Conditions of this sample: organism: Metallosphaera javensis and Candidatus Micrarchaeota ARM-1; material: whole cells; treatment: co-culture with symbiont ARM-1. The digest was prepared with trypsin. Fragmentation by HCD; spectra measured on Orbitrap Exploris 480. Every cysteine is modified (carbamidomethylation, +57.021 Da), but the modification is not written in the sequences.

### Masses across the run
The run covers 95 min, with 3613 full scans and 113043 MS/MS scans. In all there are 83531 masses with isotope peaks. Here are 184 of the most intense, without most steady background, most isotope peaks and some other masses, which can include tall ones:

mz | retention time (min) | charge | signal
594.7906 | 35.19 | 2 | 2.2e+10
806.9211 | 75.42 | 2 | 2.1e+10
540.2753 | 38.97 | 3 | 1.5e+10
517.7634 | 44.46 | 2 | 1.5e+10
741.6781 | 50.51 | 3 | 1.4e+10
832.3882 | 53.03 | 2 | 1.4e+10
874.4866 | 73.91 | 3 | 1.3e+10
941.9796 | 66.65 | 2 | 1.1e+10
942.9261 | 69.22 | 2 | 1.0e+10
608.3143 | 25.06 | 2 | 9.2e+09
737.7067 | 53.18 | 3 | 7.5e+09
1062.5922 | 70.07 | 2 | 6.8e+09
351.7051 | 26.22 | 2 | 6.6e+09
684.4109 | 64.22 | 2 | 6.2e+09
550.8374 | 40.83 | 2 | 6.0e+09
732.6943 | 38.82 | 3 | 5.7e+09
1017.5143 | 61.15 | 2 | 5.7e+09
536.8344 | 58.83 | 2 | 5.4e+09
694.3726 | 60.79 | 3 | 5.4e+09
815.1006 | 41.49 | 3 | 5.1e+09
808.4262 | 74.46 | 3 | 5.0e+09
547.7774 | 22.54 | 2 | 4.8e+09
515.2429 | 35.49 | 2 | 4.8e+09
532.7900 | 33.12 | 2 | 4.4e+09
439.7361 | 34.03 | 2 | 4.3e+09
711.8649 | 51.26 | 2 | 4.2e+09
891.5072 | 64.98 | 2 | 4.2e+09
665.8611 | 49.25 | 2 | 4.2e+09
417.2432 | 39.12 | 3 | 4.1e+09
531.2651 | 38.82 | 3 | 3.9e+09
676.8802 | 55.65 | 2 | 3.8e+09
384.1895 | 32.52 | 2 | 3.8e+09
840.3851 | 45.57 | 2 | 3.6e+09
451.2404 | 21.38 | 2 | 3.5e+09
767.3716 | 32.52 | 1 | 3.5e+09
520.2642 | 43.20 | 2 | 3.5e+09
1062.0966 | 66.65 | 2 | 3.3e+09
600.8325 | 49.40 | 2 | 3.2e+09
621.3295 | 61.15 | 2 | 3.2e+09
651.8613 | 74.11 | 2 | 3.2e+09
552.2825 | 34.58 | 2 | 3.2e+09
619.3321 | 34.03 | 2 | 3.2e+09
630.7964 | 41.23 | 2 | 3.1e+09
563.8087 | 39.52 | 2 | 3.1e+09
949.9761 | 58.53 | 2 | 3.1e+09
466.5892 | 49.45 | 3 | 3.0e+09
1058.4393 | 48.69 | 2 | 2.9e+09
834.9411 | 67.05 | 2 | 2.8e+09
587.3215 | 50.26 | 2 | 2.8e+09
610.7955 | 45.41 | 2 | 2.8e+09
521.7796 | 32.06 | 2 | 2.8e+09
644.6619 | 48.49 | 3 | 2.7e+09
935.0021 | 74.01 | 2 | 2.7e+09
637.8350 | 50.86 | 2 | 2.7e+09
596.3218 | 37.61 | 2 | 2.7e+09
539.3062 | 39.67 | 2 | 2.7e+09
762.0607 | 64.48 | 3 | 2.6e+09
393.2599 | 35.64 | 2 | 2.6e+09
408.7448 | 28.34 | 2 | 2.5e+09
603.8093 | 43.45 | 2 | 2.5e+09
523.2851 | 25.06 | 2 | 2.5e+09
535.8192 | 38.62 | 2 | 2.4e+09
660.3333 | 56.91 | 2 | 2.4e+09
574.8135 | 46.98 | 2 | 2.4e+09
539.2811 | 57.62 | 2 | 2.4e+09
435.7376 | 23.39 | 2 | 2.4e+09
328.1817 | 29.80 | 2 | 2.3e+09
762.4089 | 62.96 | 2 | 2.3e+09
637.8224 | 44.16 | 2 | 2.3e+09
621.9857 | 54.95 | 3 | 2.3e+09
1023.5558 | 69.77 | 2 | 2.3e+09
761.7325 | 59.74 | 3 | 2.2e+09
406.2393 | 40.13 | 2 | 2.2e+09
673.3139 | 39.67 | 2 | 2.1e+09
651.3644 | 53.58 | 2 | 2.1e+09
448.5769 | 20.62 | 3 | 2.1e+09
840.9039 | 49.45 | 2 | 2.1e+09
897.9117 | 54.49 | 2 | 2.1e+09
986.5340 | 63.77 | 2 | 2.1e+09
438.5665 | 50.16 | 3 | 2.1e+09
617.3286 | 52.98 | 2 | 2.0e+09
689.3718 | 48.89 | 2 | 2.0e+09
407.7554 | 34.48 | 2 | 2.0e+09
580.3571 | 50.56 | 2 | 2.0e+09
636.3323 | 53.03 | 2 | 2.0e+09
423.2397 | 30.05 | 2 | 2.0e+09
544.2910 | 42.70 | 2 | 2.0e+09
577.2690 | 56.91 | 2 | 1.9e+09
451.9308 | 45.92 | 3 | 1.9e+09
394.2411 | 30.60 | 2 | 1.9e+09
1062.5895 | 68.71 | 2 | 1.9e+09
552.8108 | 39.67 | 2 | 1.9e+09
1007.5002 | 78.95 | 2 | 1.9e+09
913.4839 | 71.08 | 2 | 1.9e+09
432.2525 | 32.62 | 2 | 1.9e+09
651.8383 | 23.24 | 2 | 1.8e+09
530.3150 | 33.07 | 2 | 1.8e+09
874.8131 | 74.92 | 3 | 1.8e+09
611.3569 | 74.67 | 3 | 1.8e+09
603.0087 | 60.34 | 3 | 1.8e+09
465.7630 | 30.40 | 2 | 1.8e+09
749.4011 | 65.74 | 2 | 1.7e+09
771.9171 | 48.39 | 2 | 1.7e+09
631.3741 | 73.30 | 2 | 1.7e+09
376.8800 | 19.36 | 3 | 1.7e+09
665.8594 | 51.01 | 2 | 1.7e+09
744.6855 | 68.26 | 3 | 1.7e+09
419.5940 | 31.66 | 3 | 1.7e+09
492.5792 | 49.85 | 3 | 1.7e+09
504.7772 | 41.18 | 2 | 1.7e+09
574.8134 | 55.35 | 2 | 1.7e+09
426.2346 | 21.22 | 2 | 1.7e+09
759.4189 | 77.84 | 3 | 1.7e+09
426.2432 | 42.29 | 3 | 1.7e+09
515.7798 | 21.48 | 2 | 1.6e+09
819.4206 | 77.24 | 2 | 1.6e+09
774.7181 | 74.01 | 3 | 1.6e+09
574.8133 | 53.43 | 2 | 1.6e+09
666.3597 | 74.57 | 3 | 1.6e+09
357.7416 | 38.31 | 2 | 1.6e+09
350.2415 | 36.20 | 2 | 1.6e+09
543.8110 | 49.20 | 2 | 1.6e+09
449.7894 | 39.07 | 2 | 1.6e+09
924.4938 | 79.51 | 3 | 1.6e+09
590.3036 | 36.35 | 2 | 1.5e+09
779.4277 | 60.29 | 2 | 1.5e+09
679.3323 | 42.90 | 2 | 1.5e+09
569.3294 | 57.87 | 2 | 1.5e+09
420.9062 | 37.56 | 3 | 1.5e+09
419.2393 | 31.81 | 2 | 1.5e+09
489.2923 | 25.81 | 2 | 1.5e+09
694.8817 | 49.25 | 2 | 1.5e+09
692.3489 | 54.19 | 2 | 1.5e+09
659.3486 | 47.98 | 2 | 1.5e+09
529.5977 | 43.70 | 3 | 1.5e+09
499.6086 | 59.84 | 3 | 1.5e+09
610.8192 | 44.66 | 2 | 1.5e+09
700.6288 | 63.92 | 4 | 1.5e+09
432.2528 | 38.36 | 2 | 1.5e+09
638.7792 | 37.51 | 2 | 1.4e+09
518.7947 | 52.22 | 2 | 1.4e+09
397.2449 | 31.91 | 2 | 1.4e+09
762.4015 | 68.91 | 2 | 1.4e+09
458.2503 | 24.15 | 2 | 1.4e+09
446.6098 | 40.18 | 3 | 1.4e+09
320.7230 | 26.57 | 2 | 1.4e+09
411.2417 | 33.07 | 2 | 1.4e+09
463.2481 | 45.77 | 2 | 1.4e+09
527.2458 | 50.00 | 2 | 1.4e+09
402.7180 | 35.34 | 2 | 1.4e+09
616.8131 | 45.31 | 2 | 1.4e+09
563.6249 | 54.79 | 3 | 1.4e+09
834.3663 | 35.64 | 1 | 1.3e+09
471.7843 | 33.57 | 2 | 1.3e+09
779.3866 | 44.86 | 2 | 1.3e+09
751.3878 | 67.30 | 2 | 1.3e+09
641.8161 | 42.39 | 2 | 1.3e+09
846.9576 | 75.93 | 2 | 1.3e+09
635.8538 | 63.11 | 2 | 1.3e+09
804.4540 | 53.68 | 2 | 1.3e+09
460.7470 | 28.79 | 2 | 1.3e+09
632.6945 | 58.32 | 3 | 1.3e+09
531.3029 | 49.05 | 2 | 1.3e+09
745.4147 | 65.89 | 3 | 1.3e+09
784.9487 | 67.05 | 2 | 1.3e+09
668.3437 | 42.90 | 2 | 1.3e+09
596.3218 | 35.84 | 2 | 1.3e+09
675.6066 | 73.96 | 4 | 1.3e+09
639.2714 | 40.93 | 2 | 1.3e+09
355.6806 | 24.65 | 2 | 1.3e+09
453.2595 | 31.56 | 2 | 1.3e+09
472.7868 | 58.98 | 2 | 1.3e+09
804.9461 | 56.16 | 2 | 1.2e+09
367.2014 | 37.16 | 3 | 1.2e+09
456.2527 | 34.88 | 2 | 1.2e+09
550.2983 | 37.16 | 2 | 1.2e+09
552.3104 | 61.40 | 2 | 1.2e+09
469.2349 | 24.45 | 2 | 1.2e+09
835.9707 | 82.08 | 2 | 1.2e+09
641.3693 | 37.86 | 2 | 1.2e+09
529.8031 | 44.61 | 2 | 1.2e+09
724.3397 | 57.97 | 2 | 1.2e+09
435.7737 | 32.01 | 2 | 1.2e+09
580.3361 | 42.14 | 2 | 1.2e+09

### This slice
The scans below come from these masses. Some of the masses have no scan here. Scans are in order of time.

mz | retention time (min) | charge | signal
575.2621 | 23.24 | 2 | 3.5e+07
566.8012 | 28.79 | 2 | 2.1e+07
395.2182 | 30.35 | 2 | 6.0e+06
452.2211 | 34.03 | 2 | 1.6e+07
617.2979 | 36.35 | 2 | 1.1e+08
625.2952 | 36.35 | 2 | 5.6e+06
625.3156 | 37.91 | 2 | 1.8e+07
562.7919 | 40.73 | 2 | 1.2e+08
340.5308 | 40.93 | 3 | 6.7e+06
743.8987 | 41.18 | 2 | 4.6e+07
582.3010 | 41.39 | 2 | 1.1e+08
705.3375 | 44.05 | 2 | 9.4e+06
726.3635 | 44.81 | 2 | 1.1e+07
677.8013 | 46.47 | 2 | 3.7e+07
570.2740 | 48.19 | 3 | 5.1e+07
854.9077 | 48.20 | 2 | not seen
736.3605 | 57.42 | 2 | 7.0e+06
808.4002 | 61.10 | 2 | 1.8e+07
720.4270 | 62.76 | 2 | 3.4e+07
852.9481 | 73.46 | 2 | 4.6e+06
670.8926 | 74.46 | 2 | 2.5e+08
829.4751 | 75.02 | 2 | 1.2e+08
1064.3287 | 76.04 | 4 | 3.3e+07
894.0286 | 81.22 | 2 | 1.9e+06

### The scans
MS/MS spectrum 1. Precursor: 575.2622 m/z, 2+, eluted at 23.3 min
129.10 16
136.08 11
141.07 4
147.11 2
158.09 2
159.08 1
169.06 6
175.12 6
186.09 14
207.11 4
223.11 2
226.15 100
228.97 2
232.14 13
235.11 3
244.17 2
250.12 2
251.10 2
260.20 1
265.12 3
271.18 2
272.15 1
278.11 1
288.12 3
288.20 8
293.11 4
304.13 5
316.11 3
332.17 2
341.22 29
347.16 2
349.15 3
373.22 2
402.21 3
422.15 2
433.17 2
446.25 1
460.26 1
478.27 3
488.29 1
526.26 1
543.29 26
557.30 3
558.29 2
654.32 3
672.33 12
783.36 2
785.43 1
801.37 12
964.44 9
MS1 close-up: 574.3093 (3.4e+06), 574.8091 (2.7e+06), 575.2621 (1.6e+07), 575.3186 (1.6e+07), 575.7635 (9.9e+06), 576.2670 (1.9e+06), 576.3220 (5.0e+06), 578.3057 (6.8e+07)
Proposed sequence: ANYEEPVDGR - almost certain
Peaks accounted for: imm Y at 136.08; a2 at 158.09; b2-NH3 at 169.06; y1 at 175.12; b2 at 186.09; y2 at 232.14; y5++ at 272.15; y3 at 347.16; b3 at 349.15; internal-YEE at 422.15; y5-NH3 at 526.26; y5 at 543.29; y6-H2O at 654.32; y6 at 672.33; y7-H2O at 783.36; y7 at 801.37; y8 at 964.44

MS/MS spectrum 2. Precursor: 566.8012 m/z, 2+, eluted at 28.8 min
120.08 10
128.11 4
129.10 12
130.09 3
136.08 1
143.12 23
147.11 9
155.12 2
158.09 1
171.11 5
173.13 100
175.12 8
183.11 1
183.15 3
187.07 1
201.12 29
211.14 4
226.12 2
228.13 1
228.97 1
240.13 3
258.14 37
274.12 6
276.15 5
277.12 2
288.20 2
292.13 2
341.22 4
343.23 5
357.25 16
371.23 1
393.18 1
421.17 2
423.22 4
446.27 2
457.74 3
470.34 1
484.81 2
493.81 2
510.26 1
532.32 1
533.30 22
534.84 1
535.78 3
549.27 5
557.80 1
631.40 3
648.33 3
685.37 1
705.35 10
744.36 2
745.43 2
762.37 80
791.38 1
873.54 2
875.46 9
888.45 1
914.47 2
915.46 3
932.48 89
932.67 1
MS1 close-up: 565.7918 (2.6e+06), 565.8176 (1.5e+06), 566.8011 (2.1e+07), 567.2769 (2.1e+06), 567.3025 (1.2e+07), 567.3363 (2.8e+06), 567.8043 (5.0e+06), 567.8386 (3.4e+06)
Proposed sequence: TVGIGGDSGTIR - almost certain
Peaks accounted for: internal-GI-CO at 143.12; y1-NH3 at 158.09; internal-GI at 171.11; a2 at 173.13; y1 at 175.12; b2-H2O at 183.11; b2 at 201.12; internal-GIG at 228.13; b3-H2O at 240.13; b3 at 258.14; y2 at 288.20; y4 at 446.27; y10-H2O++ at 457.74; y5 at 533.30; prec-H2O++ at 557.80; y6 at 648.33; y7 at 705.35; b9 at 744.36; y8 at 762.37; y9 at 875.46; y10-H2O at 914.47; y10-NH3 at 915.46; y10 at 932.48

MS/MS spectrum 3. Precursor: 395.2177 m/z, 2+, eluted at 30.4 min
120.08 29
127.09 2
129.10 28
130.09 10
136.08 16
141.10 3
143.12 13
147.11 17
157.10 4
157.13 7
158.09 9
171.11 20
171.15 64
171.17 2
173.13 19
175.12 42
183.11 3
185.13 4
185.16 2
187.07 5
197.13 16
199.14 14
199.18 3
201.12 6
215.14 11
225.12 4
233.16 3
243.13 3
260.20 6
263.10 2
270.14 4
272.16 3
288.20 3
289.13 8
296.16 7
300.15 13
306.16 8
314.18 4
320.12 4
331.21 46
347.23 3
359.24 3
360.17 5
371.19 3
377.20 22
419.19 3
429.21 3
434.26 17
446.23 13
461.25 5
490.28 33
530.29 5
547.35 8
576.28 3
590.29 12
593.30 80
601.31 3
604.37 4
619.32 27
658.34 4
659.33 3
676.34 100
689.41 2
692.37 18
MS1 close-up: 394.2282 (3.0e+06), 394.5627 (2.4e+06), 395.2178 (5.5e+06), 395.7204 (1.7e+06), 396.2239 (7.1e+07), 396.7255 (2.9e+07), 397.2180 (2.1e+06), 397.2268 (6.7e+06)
Proposed sequence: LGELAMR - highly likely
Peaks accounted for: a2 at 143.12; y1-NH3 at 158.09; b2 at 171.11; y1 at 175.12; a3 at 272.16; y2-NH3 at 289.13; b3 at 300.15; y2 at 306.16; y3-NH3 at 360.17; internal-GELA at 371.19; y3 at 377.20; y4 at 490.28; y5-H2O at 601.31; y5 at 619.32; y6-H2O at 658.34; y6 at 676.34

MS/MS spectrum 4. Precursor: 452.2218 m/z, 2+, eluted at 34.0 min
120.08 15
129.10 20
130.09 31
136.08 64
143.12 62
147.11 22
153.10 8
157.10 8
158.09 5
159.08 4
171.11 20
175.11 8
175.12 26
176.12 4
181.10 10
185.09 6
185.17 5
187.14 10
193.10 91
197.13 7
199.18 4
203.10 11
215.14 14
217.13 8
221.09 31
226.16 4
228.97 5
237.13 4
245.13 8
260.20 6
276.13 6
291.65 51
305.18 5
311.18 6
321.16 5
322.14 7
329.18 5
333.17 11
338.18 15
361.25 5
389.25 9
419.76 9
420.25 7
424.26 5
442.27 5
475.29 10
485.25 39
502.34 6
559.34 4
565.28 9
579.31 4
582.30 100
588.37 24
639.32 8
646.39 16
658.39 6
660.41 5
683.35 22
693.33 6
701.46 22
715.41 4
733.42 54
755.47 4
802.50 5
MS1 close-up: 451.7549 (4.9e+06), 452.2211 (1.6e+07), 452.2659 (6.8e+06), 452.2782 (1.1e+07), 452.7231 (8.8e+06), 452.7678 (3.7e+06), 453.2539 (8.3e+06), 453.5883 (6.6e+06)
Proposed sequence: GYTPFYR - highly likely
Peaks accounted for: imm F at 120.08; imm Y at 136.08; y1-NH3 at 158.09; a2 at 193.10; internal-PF-CO at 217.13; b2 at 221.09; internal-PF at 245.13; y4++ at 291.65; y2-NH3 at 321.16; b3 at 322.14; y5-H2O++ at 333.17; y2 at 338.18; y3 at 485.25; y4-NH3 at 565.28; y4 at 582.30; y5 at 683.35

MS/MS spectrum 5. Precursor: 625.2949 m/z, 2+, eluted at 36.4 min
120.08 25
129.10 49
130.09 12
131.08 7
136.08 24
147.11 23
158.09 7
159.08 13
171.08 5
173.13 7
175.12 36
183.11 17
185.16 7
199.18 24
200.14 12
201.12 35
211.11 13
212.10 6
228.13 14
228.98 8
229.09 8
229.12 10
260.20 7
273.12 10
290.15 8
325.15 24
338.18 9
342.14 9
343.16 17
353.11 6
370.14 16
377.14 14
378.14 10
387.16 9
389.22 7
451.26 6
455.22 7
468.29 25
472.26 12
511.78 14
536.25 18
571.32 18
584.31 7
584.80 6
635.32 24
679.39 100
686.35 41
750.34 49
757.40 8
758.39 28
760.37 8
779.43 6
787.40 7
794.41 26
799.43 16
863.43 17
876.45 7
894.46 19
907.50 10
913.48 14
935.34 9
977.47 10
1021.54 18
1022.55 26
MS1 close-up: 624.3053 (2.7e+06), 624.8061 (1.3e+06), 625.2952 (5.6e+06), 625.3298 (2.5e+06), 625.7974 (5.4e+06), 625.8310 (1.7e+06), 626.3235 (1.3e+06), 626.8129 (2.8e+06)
Proposed sequence: TGNNLDVM(+15.99)VDR - almost certain
Peaks accounted for: a2 at 131.08; y1-NH3 at 158.09; b2 at 159.08; y1 at 175.12; b3 at 273.12; y2 at 290.15; internal-NLD at 343.16; b4-NH3 at 370.14; b4 at 387.16; y3 at 389.22; y4 at 536.25; y5-CH4SO at 571.32; y5 at 635.32; y6-CH4SO at 686.35; y6 at 750.34; y7-CH4SO at 799.43; y7 at 863.43; y8-CH4SO at 913.48; y8 at 977.47

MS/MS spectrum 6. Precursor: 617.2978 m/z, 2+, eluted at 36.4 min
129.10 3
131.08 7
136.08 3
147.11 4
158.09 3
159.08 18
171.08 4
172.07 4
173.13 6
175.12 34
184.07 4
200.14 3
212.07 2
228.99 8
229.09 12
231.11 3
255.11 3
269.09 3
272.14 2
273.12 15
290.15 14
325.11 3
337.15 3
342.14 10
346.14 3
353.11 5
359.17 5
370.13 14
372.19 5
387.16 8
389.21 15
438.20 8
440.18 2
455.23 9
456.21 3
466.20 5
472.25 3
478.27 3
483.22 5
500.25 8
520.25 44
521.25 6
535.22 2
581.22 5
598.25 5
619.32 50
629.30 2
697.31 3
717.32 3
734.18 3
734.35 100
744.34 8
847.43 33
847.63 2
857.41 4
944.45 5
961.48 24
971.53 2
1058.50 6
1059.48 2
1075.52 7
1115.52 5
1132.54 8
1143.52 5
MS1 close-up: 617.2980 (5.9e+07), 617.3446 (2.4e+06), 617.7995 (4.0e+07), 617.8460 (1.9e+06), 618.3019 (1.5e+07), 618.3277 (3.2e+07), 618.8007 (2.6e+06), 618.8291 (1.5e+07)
Relative to scan 5, this peptide measures about 15.99 Da lighter. Recurring here: scan 5's b2, b3, b4, y1, y2 and y3. Shifted by that mass: scan 5's y4 to 520.25, y5 to 619.32, y6 to 734.35, y7 to 847.43, y8 to 961.48.
Proposed sequence: TGNNLDVMVDR - almost certain
Peaks accounted for: a2 at 131.08; y1-NH3 at 158.09; b2 at 159.08; internal-GN at 172.07; y1 at 175.12; internal-NN at 229.09; internal-VM at 231.11; b3-H2O at 255.11; y2-H2O at 272.14; b3 at 273.12; y2 at 290.15; internal-DVM at 346.14; y6-NH3++ at 359.17; b4-NH3 at 370.13; y3-NH3 at 372.19; b4 at 387.16; y3 at 389.21; a5 at 472.25; b5-NH3 at 483.22; b5 at 500.25; y4 at 520.25; b6-NH3 at 598.25; y5 at 619.32; b7-NH3 at 697.31; y6-NH3 at 717.32; y6 at 734.35; y7 at 847.43; b9 at 944.45; y8 at 961.48; y9-NH3 at 1058.50; b10 at 1059.48; y9 at 1075.52; y10-NH3 at 1115.52; y10 at 1132.54

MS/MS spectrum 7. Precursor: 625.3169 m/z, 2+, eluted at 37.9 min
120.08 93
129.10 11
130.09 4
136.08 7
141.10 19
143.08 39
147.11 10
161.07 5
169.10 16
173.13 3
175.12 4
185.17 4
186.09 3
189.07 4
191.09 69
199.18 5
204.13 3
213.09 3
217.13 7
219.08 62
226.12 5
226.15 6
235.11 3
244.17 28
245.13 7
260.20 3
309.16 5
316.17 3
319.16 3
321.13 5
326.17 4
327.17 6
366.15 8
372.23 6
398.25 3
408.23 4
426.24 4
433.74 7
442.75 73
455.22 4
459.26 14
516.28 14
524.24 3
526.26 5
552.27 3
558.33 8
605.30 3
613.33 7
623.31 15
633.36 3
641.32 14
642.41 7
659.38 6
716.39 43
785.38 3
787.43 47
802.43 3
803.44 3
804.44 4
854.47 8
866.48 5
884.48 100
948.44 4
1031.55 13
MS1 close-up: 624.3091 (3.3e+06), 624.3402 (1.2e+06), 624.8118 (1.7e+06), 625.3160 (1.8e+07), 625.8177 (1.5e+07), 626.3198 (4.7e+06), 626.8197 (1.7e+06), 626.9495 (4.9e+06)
Proposed sequence: SMFPAGTVSGAPK - almost certain
Peaks accounted for: imm F at 120.08; y1-H2O at 129.10; y1-NH3 at 130.09; internal-PA-CO at 141.10; y1 at 147.11; internal-PA at 169.10; a2 at 191.09; internal-FP-CO at 217.13; b2 at 219.08; internal-PAG at 226.12; y2-H2O at 226.15; y2 at 244.17; internal-FP at 245.13; internal-FPA at 316.17; internal-PAGT at 327.17; b3 at 366.15; y4 at 372.23; internal-PAGTV at 426.24; y10-H2O++ at 433.74; y10++ at 442.75; y5 at 459.26; y11++ at 516.28; y6 at 558.33; y7 at 659.38; y8 at 716.39; y9 at 787.43; y10-H2O at 866.48; y10 at 884.48; y11 at 1031.55

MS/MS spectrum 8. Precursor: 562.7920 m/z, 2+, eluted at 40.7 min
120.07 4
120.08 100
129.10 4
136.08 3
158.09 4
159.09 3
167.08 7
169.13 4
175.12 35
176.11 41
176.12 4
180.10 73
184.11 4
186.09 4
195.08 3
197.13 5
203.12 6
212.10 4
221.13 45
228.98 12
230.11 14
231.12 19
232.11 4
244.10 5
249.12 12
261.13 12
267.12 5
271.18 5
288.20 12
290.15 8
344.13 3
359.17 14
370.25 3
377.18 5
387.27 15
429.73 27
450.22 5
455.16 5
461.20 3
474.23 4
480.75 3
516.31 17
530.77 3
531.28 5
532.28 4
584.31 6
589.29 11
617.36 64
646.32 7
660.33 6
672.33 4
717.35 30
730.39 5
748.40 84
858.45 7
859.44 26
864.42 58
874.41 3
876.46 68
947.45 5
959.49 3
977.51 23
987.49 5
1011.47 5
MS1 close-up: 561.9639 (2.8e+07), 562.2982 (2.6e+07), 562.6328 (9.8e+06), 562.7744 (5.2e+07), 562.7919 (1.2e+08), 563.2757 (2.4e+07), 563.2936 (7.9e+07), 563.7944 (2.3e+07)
Proposed sequence: FTQMTEVLR - almost certain
Peaks accounted for: imm F at 120.08; y1-NH3 at 158.09; y1 at 175.12; y1 isotope at 176.12; internal-TQ-H2O at 212.10; a2 at 221.13; internal-TQ at 230.11; b2-H2O at 231.12; b2 at 249.12; y2-NH3 at 271.18; y2 at 288.20; b3-H2O at 359.17; y3-NH3 at 370.25; b3 at 377.18; y3 at 387.27; y7-H2O++ at 429.73; internal-MTEV at 461.20; y8-NH3++ at 480.75; y4 at 516.31; y5 at 617.36; y6-H2O at 730.39; y6 at 748.40; y7-H2O at 858.45; y7-NH3 at 859.44; y7 at 876.46; y8 at 977.51

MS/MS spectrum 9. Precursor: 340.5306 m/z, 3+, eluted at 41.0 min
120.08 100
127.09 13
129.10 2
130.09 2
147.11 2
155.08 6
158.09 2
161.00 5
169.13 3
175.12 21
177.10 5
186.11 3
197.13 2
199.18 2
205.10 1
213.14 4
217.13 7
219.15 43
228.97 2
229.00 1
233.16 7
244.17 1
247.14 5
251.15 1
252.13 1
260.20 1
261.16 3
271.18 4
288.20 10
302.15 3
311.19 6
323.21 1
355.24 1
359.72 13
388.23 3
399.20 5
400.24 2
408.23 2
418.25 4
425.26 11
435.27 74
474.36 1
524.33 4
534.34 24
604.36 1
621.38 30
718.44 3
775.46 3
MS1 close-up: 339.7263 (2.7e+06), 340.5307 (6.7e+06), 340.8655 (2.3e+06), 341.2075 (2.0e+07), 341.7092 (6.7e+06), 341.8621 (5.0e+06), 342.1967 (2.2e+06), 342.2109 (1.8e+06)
Proposed sequence: PFGPPVHIR - almost certain
Peaks accounted for: imm F at 120.08; internal-GP-CO at 127.09; internal-GP at 155.08; y1-NH3 at 158.09; internal-PV-CO at 169.13; y1 at 175.12; internal-FG-CO at 177.10; internal-PV at 197.13; internal-FG at 205.10; y3++ at 213.14; a2 at 217.13; internal-HI at 251.15; internal-GPP at 252.13; y2-NH3 at 271.18; y2 at 288.20; b3 at 302.15; y5++ at 311.19; y6++ at 359.72; y7++ at 388.23; b4 at 399.20; y3-NH3 at 408.23; y3 at 425.26; y4 at 524.33; y5-NH3 at 604.36; y5 at 621.38; y6 at 718.44; y7 at 775.46

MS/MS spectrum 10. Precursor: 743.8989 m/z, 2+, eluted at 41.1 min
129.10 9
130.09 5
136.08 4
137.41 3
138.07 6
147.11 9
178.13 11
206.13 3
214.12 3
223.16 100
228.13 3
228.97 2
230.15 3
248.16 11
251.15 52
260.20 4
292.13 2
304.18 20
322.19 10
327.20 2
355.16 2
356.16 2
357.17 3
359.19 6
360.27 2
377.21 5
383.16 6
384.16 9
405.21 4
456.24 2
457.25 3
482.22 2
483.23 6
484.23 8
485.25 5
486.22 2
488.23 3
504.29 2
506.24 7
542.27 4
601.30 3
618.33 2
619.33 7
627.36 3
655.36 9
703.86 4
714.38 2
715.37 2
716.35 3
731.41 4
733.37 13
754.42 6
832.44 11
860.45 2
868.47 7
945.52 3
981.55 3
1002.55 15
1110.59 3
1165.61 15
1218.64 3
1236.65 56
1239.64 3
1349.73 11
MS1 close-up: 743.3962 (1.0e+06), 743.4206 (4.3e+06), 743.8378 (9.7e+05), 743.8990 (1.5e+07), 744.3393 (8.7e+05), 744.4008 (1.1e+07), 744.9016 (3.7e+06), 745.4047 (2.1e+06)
Proposed sequence: QNKNIRDAVAETK - about even
Peaks accounted for: y1-H2O at 129.10; y1-NH3 at 130.09; y1 at 147.11; y2-H2O at 230.15; y2 at 248.16; y3-H2O at 359.19; y3 at 377.21; a4 at 457.25; b4 at 485.25; y7-H2O at 715.37; y7-NH3 at 716.35; y7 at 733.37; b6 at 754.42; y9 at 1002.55; b10 at 1110.59; b11 at 1239.64

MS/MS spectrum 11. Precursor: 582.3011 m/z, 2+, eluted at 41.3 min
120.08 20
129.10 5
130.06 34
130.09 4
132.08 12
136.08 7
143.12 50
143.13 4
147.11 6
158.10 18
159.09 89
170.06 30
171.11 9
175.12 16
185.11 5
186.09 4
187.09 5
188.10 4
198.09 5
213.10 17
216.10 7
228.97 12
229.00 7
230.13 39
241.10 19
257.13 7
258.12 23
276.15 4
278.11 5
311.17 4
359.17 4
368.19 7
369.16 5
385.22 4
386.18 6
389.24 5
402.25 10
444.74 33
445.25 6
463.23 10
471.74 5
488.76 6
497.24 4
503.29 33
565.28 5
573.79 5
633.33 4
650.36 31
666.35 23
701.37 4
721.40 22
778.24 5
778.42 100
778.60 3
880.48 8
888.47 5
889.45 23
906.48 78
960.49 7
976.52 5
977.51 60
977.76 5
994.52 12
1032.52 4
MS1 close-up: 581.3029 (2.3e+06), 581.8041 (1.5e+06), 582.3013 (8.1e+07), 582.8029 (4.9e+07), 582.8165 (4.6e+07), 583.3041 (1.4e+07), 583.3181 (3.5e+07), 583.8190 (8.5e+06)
Proposed sequence: no peptide assigned

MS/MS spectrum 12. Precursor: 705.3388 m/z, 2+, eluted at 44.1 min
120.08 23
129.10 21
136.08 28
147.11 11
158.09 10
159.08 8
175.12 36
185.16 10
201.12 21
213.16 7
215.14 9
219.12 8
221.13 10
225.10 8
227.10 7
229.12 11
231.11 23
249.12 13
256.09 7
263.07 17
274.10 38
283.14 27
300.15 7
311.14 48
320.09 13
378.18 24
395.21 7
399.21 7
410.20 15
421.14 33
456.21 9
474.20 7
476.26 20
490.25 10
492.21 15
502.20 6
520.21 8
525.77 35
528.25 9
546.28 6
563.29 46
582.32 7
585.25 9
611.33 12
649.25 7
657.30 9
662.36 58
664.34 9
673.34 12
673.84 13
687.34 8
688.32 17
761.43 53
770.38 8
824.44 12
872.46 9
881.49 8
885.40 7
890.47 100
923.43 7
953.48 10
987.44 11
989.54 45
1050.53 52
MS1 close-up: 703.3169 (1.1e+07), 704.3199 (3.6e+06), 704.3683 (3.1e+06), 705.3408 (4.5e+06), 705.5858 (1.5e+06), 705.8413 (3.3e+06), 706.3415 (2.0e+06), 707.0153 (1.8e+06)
Proposed sequence: TGDM(+15.99)VEVVSGPFR - almost certain
Peaks accounted for: imm F at 120.08; y1-NH3 at 158.09; b2 at 159.08; y1 at 175.12; internal-VE-CO at 201.12; internal-VE at 229.12; b3-H2O at 256.09; internal-DM(+15.99) at 263.07; b3 at 274.10; internal-GDM(+15.99) at 320.09; b4 at 421.14; b5-CH4SO at 456.21; y4 at 476.26; a5 at 492.21; b5-H2O at 502.20; b5 at 520.21; y5 at 563.29; b6 at 649.25; y6 at 662.36; prec-CH4SO++ at 673.34; prec-CH4SO++ isotope at 673.84; y7 at 761.43; y8-H2O at 872.46; y8 at 890.47; y9 at 989.54

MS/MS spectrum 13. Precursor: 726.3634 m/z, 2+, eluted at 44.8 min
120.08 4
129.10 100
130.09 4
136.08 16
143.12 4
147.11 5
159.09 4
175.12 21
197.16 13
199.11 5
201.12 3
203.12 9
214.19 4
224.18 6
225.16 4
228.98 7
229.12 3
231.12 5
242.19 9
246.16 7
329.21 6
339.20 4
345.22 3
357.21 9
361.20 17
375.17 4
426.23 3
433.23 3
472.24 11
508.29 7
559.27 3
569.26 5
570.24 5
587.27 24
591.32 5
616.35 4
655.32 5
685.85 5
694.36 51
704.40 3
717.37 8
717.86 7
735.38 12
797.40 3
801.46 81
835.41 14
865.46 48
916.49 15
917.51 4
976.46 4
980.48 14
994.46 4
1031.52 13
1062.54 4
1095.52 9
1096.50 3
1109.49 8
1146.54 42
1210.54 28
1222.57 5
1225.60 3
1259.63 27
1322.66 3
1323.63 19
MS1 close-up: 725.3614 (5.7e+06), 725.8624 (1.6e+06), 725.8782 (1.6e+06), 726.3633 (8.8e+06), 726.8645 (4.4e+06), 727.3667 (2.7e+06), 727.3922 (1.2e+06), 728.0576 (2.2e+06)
Proposed sequence: KLDSQGEYNRNK - more likely than not
Peaks accounted for: y1-H2O at 129.10; y1-NH3 at 130.09; imm Y at 136.08; y1 at 147.11; a2 at 214.19; b2-H2O at 224.18; b2-NH3 at 225.16; b2 at 242.19; b3-H2O at 339.20; b3 at 357.21; b4-H2O at 426.23; y5 at 694.36; prec-H2O++ at 717.37; prec-NH3++ at 717.86; y9 at 1095.52; y10 at 1210.54; y11 at 1323.63

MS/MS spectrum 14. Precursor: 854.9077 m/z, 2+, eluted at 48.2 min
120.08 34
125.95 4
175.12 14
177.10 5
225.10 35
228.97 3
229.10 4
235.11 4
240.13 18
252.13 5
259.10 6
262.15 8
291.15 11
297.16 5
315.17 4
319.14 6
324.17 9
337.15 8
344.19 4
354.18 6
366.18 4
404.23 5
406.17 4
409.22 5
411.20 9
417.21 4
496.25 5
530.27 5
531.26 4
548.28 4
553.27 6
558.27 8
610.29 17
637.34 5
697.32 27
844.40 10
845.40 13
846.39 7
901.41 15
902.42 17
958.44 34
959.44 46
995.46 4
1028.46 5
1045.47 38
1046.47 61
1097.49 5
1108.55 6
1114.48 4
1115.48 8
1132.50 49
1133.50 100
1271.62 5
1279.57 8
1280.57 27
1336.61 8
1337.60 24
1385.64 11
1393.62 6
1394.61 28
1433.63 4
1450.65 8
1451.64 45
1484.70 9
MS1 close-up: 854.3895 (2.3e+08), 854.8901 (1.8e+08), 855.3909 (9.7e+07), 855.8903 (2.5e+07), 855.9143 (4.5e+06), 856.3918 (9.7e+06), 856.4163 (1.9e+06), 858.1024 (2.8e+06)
Proposed sequence: SHVNYLNEDWYLR - highly likely
Peaks accounted for: y1 at 175.12; b2 at 225.10; b3 at 324.17; y4 at 637.34; b6-NH3 at 697.32; prec-NH3++ at 846.39; y7 at 995.46; y8 at 1108.55; y9 at 1271.62; y10 at 1385.64; y11 at 1484.70
Probably mixed in: GSLGGGFSSGGFSGGSFSR, charge 2, m/z 854.39; its peaks: y2 at 262.15; b4 at 315.17; y3 at 409.22; y4 at 496.25; y5 at 553.27; y6 at 610.29; y8 at 844.40; y9 at 901.41; y10 at 958.44; y11 at 1045.47; y12 at 1132.50; y13 at 1279.57; y15 at 1393.62

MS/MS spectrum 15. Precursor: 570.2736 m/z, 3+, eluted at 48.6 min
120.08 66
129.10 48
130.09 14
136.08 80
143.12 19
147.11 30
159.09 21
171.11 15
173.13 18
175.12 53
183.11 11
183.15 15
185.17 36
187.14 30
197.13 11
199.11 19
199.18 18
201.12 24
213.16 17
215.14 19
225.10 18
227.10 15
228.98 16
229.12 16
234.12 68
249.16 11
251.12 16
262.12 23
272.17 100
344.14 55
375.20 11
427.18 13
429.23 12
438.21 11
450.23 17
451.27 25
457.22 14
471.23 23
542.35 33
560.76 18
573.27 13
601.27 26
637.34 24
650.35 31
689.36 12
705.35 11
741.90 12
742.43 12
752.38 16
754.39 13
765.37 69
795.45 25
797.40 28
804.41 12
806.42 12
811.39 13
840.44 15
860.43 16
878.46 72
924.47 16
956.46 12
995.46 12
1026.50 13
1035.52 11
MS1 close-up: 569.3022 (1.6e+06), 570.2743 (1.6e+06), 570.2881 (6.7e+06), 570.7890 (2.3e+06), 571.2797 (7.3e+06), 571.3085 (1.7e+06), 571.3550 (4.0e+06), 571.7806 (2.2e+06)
Same neutral mass as scan 14, at another charge and at about the same time. The peaks in common include that scan's b2, y1, y4 and y7.
Proposed sequence: SHVNYLNEDWYLR - almost certain
Peaks accounted for: imm Y at 136.08; imm W at 159.09; y1 at 175.12; b2 at 225.10; b4 at 438.21; y3 at 451.27; b5 at 601.27; y4 at 637.34; y5 at 752.38; y12++ at 811.39; y7 at 995.46

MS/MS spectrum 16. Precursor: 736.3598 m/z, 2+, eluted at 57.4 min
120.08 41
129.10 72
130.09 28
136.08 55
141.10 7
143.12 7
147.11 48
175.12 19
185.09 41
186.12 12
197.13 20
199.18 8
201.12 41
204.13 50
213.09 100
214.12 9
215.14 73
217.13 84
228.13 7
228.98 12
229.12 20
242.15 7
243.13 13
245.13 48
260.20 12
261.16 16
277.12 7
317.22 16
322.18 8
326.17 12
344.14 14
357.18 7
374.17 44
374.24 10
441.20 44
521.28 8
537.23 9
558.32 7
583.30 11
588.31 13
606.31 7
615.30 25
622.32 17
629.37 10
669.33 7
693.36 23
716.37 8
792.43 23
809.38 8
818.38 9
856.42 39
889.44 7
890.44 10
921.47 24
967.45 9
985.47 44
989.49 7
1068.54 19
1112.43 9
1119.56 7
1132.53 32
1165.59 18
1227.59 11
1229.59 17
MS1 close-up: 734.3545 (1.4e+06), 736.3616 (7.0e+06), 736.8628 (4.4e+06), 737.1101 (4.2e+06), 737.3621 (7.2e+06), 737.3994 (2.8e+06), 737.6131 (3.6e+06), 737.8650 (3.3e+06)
Proposed sequence: ELPFEYATM(+15.99)LNK - almost certain
Peaks accounted for: imm F at 120.08; y1-H2O at 129.10; y1-NH3 at 130.09; imm Y at 136.08; y1 at 147.11; a2 at 215.14; b2 at 243.13; y2 at 261.16; b3-H2O at 322.18; internal-PFE at 374.17; y3 at 374.24; y4 at 521.28; internal-PFEY at 537.23; y5-CH4SO at 558.32; y10-CH4SO++ at 583.30; y10++ at 615.30; y5 at 622.32; y6 at 693.36; y7-CH4SO at 792.43; y7 at 856.42; y8-CH4SO at 921.47; y8-H2O at 967.45; y8 at 985.47; y9-CH4SO at 1068.54; y9 at 1132.53; y10-CH4SO at 1165.59; y10 at 1229.59

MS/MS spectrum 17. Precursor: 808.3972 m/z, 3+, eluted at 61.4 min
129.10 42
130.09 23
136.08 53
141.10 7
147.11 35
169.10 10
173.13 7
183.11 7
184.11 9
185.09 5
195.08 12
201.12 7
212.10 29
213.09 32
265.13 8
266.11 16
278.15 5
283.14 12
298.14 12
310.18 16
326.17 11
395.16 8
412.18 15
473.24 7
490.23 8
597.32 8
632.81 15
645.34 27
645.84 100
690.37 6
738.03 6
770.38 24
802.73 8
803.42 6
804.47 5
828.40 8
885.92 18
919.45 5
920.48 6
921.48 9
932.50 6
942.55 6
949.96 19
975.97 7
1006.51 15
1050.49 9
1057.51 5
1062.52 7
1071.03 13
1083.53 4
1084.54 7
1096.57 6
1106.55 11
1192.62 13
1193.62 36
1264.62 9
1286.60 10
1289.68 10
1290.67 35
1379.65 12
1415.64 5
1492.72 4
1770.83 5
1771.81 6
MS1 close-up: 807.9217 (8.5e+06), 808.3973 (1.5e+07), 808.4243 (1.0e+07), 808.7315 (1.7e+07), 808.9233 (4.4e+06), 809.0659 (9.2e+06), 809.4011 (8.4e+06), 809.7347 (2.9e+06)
Proposed sequence: NPAELKDYIDTLYREEYYK - almost certain
Peaks accounted for: y1-H2O at 129.10; y1-NH3 at 130.09; imm Y at 136.08; internal-PA-CO at 141.10; y1 at 147.11; internal-PA at 169.10; a2 at 184.11; b2-NH3 at 195.08; b2 at 212.10; b3-H2O at 265.13; b3-NH3 at 266.11; b3 at 283.14; internal-PAE at 298.14; y2 at 310.18; b4-NH3 at 395.16; b4 at 412.18; y3 at 473.24; y9++ at 632.81; y17+++ at 738.03; y18+++ at 770.38; prec-NH3+++ at 802.73; y12++ at 828.40; y13++ at 885.92; y14++ at 949.96; b16++ at 975.97; y15++ at 1006.51; y7 at 1050.49; b17++ at 1057.51; y16-NH3++ at 1062.52; y16++ at 1071.03; y17++ at 1106.55; y9 at 1264.62; y10 at 1379.65; y11 at 1492.72; y13 at 1770.83

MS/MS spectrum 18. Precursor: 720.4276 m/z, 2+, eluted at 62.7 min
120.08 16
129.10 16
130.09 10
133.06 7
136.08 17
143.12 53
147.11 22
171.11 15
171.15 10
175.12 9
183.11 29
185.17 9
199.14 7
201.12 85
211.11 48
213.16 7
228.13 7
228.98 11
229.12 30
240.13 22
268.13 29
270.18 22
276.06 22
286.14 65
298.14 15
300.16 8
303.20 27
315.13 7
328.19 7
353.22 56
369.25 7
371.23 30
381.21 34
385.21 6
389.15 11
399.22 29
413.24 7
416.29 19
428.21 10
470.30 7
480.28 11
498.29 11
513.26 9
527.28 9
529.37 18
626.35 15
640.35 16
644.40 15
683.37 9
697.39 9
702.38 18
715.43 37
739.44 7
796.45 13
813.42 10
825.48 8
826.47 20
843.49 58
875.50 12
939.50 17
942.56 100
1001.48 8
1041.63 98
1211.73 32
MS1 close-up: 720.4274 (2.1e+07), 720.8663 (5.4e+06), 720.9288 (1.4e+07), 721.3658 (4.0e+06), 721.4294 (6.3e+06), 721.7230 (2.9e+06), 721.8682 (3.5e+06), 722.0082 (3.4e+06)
Proposed sequence: EVGIVVQADLIGVK - almost certain
Peaks accounted for: y1-H2O at 129.10; y1-NH3 at 130.09; internal-GI-CO at 143.12; y1 at 147.11; internal-GI at 171.11; internal-VV-CO at 171.15; internal-IV-CO at 185.17; internal-VV at 199.14; a2 at 201.12; b2-H2O at 211.11; internal-IV at 213.16; internal-VQ at 228.13; b2 at 229.12; b3-H2O at 268.13; internal-VGI at 270.18; b3 at 286.14; internal-ADL at 300.16; y3 at 303.20; internal-QAD at 315.13; internal-VGIV at 369.25; a4 at 371.23; b4-H2O at 381.21; b4 at 399.22; y8-H2O++ at 413.24; y4 at 416.29; internal-QADL at 428.21; b5-H2O at 480.28; b5 at 498.29; y5 at 529.37; y6 at 644.40; y7 at 715.43; b8 at 796.45; y8-H2O at 825.48; y8-NH3 at 826.47; y8 at 843.49; y9 at 942.56; y10 at 1041.63; y12 at 1211.73

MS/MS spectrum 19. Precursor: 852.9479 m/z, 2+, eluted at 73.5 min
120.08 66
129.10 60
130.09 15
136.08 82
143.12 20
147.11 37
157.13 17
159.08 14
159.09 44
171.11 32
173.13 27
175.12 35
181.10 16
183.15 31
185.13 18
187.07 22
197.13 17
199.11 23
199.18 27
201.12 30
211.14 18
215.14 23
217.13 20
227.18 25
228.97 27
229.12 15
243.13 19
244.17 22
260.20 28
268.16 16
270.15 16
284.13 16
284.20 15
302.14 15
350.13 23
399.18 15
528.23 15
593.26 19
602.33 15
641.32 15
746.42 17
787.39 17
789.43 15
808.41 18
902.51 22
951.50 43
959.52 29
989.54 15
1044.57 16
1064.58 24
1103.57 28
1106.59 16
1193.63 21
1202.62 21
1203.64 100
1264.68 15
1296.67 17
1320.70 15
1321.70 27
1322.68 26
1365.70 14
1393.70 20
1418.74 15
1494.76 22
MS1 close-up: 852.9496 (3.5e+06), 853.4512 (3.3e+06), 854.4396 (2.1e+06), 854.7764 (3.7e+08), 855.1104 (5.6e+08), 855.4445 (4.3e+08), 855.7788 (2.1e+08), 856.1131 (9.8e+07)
Proposed sequence: no peptide assigned

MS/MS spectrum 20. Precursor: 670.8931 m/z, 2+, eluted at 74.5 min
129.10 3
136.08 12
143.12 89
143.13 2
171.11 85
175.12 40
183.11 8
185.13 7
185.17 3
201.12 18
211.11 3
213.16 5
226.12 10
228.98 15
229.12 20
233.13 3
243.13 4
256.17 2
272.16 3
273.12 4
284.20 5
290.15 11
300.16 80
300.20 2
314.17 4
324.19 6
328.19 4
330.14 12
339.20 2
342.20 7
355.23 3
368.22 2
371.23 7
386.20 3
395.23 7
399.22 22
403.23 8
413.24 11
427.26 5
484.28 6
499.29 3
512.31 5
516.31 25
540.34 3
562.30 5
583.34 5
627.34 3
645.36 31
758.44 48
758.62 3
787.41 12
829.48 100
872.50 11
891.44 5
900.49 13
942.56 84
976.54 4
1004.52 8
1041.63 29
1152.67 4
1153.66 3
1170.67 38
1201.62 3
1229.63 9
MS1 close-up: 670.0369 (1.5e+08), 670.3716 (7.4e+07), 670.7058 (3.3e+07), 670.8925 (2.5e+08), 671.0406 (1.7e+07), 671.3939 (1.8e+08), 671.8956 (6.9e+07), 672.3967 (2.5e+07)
Proposed sequence: AVEVLALELLDR - almost certain
Peaks accounted for: a2 at 143.12; b2 at 171.11; y1 at 175.12; internal-LA at 185.13; internal-VL-CO at 185.17; internal-VE-CO at 201.12; internal-VE-H2O at 211.11; internal-VL at 213.16; internal-VE at 229.12; internal-LE at 243.13; a3 at 272.16; y2-NH3 at 273.12; internal-VLA at 284.20; y2 at 290.15; b3 at 300.16; internal-ALE at 314.17; internal-EVL-H2O at 324.19; internal-VEV at 328.19; internal-EVL at 342.20; y3-NH3 at 386.20; b4 at 399.22; y3 at 403.23; internal-EVLA at 413.24; internal-LALE at 427.26; y4-NH3 at 499.29; b5 at 512.31; y4 at 516.31; b6 at 583.34; y5-H2O at 627.34; y5 at 645.36; y6 at 758.44; y7 at 829.48; y8 at 942.56; y9 at 1041.63; y10 at 1170.67

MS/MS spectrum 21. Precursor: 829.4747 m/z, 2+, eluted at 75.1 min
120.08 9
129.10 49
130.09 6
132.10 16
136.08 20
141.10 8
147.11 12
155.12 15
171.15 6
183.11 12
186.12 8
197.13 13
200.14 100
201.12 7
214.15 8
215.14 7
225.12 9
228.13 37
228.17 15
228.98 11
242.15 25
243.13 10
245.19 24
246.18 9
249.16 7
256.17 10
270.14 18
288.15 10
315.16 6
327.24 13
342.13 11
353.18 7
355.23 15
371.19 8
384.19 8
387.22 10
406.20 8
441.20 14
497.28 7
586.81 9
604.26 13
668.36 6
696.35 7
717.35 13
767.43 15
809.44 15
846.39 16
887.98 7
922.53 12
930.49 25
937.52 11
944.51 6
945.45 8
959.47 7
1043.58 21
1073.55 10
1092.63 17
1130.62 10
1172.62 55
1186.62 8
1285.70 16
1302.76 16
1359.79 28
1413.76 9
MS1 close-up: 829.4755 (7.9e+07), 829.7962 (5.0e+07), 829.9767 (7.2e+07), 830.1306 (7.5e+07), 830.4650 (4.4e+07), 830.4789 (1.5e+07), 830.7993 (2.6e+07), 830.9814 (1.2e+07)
Proposed sequence: VKVPEDVYIEIQLI - almost certain
Peaks accounted for: y1 at 132.10; imm Y at 136.08; b2 at 228.17; y2 at 245.19; b3 at 327.24; internal-PED at 342.13; y3-H2O at 355.23; internal-EIQ at 371.19; internal-YIE at 406.20; internal-VPED at 441.20; b10++ at 586.81; internal-PEDVY at 604.26; b6 at 668.36; internal-PEDVYI at 717.35; b7 at 767.43; b8 at 930.49; b9 at 1043.58; b10 at 1172.62; b11 at 1285.70; b12 at 1413.76

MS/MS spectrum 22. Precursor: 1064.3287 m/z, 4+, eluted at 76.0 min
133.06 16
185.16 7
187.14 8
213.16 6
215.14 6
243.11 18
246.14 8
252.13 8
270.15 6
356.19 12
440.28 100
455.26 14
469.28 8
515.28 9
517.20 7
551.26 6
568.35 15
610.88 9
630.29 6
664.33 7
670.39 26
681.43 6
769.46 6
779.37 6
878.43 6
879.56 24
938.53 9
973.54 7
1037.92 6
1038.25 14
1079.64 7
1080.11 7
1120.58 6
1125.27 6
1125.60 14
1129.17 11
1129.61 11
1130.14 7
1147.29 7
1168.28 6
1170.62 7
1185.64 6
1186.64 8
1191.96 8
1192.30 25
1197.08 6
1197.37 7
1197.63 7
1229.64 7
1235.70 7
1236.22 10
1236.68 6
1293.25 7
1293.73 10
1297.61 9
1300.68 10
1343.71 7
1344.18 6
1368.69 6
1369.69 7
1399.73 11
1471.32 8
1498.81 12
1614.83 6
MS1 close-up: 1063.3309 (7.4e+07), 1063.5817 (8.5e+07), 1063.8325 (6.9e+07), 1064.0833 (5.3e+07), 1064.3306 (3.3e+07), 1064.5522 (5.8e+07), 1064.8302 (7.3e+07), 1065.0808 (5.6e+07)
Proposed sequence: LVNQLLAEM(+15.99)DGIENLDNVVIVAATNRPDILDPALLRPGR - highly likely
Peaks accounted for: a2 at 185.16; b2 at 213.16; internal-NQL at 356.19; y8++ at 440.28; b4 at 455.26; internal-NQLL at 469.28; b5 at 568.35; y11++ at 610.88; b6 at 681.43; y8 at 879.56; y18++ at 973.54; y29+++ at 1037.92; y29+++ isotope at 1038.25; y20++ at 1079.64; y31+++ at 1125.27; y31+++ isotope at 1125.60; y21++ at 1129.17; y32+++ at 1168.28; y33+++ at 1191.96; y33+++ isotope at 1192.30; y34+++ at 1229.64; y23++ at 1235.70; y24++ at 1293.25; y27++ at 1471.32

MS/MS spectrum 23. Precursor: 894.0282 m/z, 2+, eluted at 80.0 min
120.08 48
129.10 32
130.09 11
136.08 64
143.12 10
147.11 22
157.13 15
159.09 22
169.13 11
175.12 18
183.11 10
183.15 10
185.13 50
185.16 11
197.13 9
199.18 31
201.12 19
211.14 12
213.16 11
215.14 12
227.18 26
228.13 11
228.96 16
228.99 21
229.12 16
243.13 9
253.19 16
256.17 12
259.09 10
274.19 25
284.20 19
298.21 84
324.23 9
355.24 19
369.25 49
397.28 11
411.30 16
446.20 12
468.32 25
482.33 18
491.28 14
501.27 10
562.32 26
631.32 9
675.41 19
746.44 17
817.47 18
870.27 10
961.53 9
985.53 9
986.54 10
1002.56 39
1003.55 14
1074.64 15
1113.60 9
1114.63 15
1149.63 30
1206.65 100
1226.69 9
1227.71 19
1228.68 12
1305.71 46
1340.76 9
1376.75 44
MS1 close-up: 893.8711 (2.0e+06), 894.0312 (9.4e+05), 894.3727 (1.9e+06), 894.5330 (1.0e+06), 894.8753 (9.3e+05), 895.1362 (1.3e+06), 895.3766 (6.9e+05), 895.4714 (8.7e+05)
Proposed sequence: LALIAVGFGQAAIASSVAK - almost certain
Peaks accounted for: imm F at 120.08; y1-H2O at 129.10; y1-NH3 at 130.09; y1 at 147.11; a2 at 157.13; b2 at 185.13; internal-LI-CO at 199.18; y2-NH3 at 201.12; internal-LI at 227.18; internal-AVG at 228.13; internal-AAI at 256.17; internal-IAV at 284.20; b3 at 298.21; internal-ALIA at 369.25; b4 at 411.30; b5 at 482.33; y5 at 491.28; y6 at 562.32; y7 at 675.41; y8 at 746.44; y9 at 817.47; y11-NH3 at 985.53; y11-NH3 isotope at 986.54; y11 at 1002.56; y12 at 1149.63; y13 at 1206.65; y14 at 1305.71; y15 at 1376.75

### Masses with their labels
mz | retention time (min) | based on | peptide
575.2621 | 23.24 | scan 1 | ANYEEPVDGR
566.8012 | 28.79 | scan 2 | TVGIGGDSGTIR
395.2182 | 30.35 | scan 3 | LGELAMR
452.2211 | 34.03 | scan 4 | GYTPFYR
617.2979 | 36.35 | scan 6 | TGNNLDVMVDR
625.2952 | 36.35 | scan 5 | TGNNLDVM(+15.99)VDR
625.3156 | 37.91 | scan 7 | SMFPAGTVSGAPK
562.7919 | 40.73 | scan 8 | FTQMTEVLR
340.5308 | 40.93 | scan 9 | PFGPPVHIR
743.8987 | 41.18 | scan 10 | QNKNIRDAVAETK (only a guess)
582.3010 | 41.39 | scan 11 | not assigned
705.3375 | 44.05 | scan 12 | TGDM(+15.99)VEVVSGPFR
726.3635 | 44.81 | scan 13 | KLDSQGEYNRNK (uncertain)
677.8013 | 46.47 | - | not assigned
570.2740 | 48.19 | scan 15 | SHVNYLNEDWYLR
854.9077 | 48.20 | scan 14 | SHVNYLNEDWYLR
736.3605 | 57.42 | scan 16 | ELPFEYATM(+15.99)LNK
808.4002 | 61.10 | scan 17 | NPAELKDYIDTLYREEYYK
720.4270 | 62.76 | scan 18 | EVGIVVQADLIGVK
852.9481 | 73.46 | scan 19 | not assigned
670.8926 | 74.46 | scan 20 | AVEVLALELLDR
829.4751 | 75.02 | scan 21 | VKVPEDVYIEIQLI
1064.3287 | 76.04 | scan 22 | LVNQLLAEM(+15.99)DGIENLDNVVIVAATNRPDILDPALLRPGR
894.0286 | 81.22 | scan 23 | LALIAVGFGQAAIASSVAK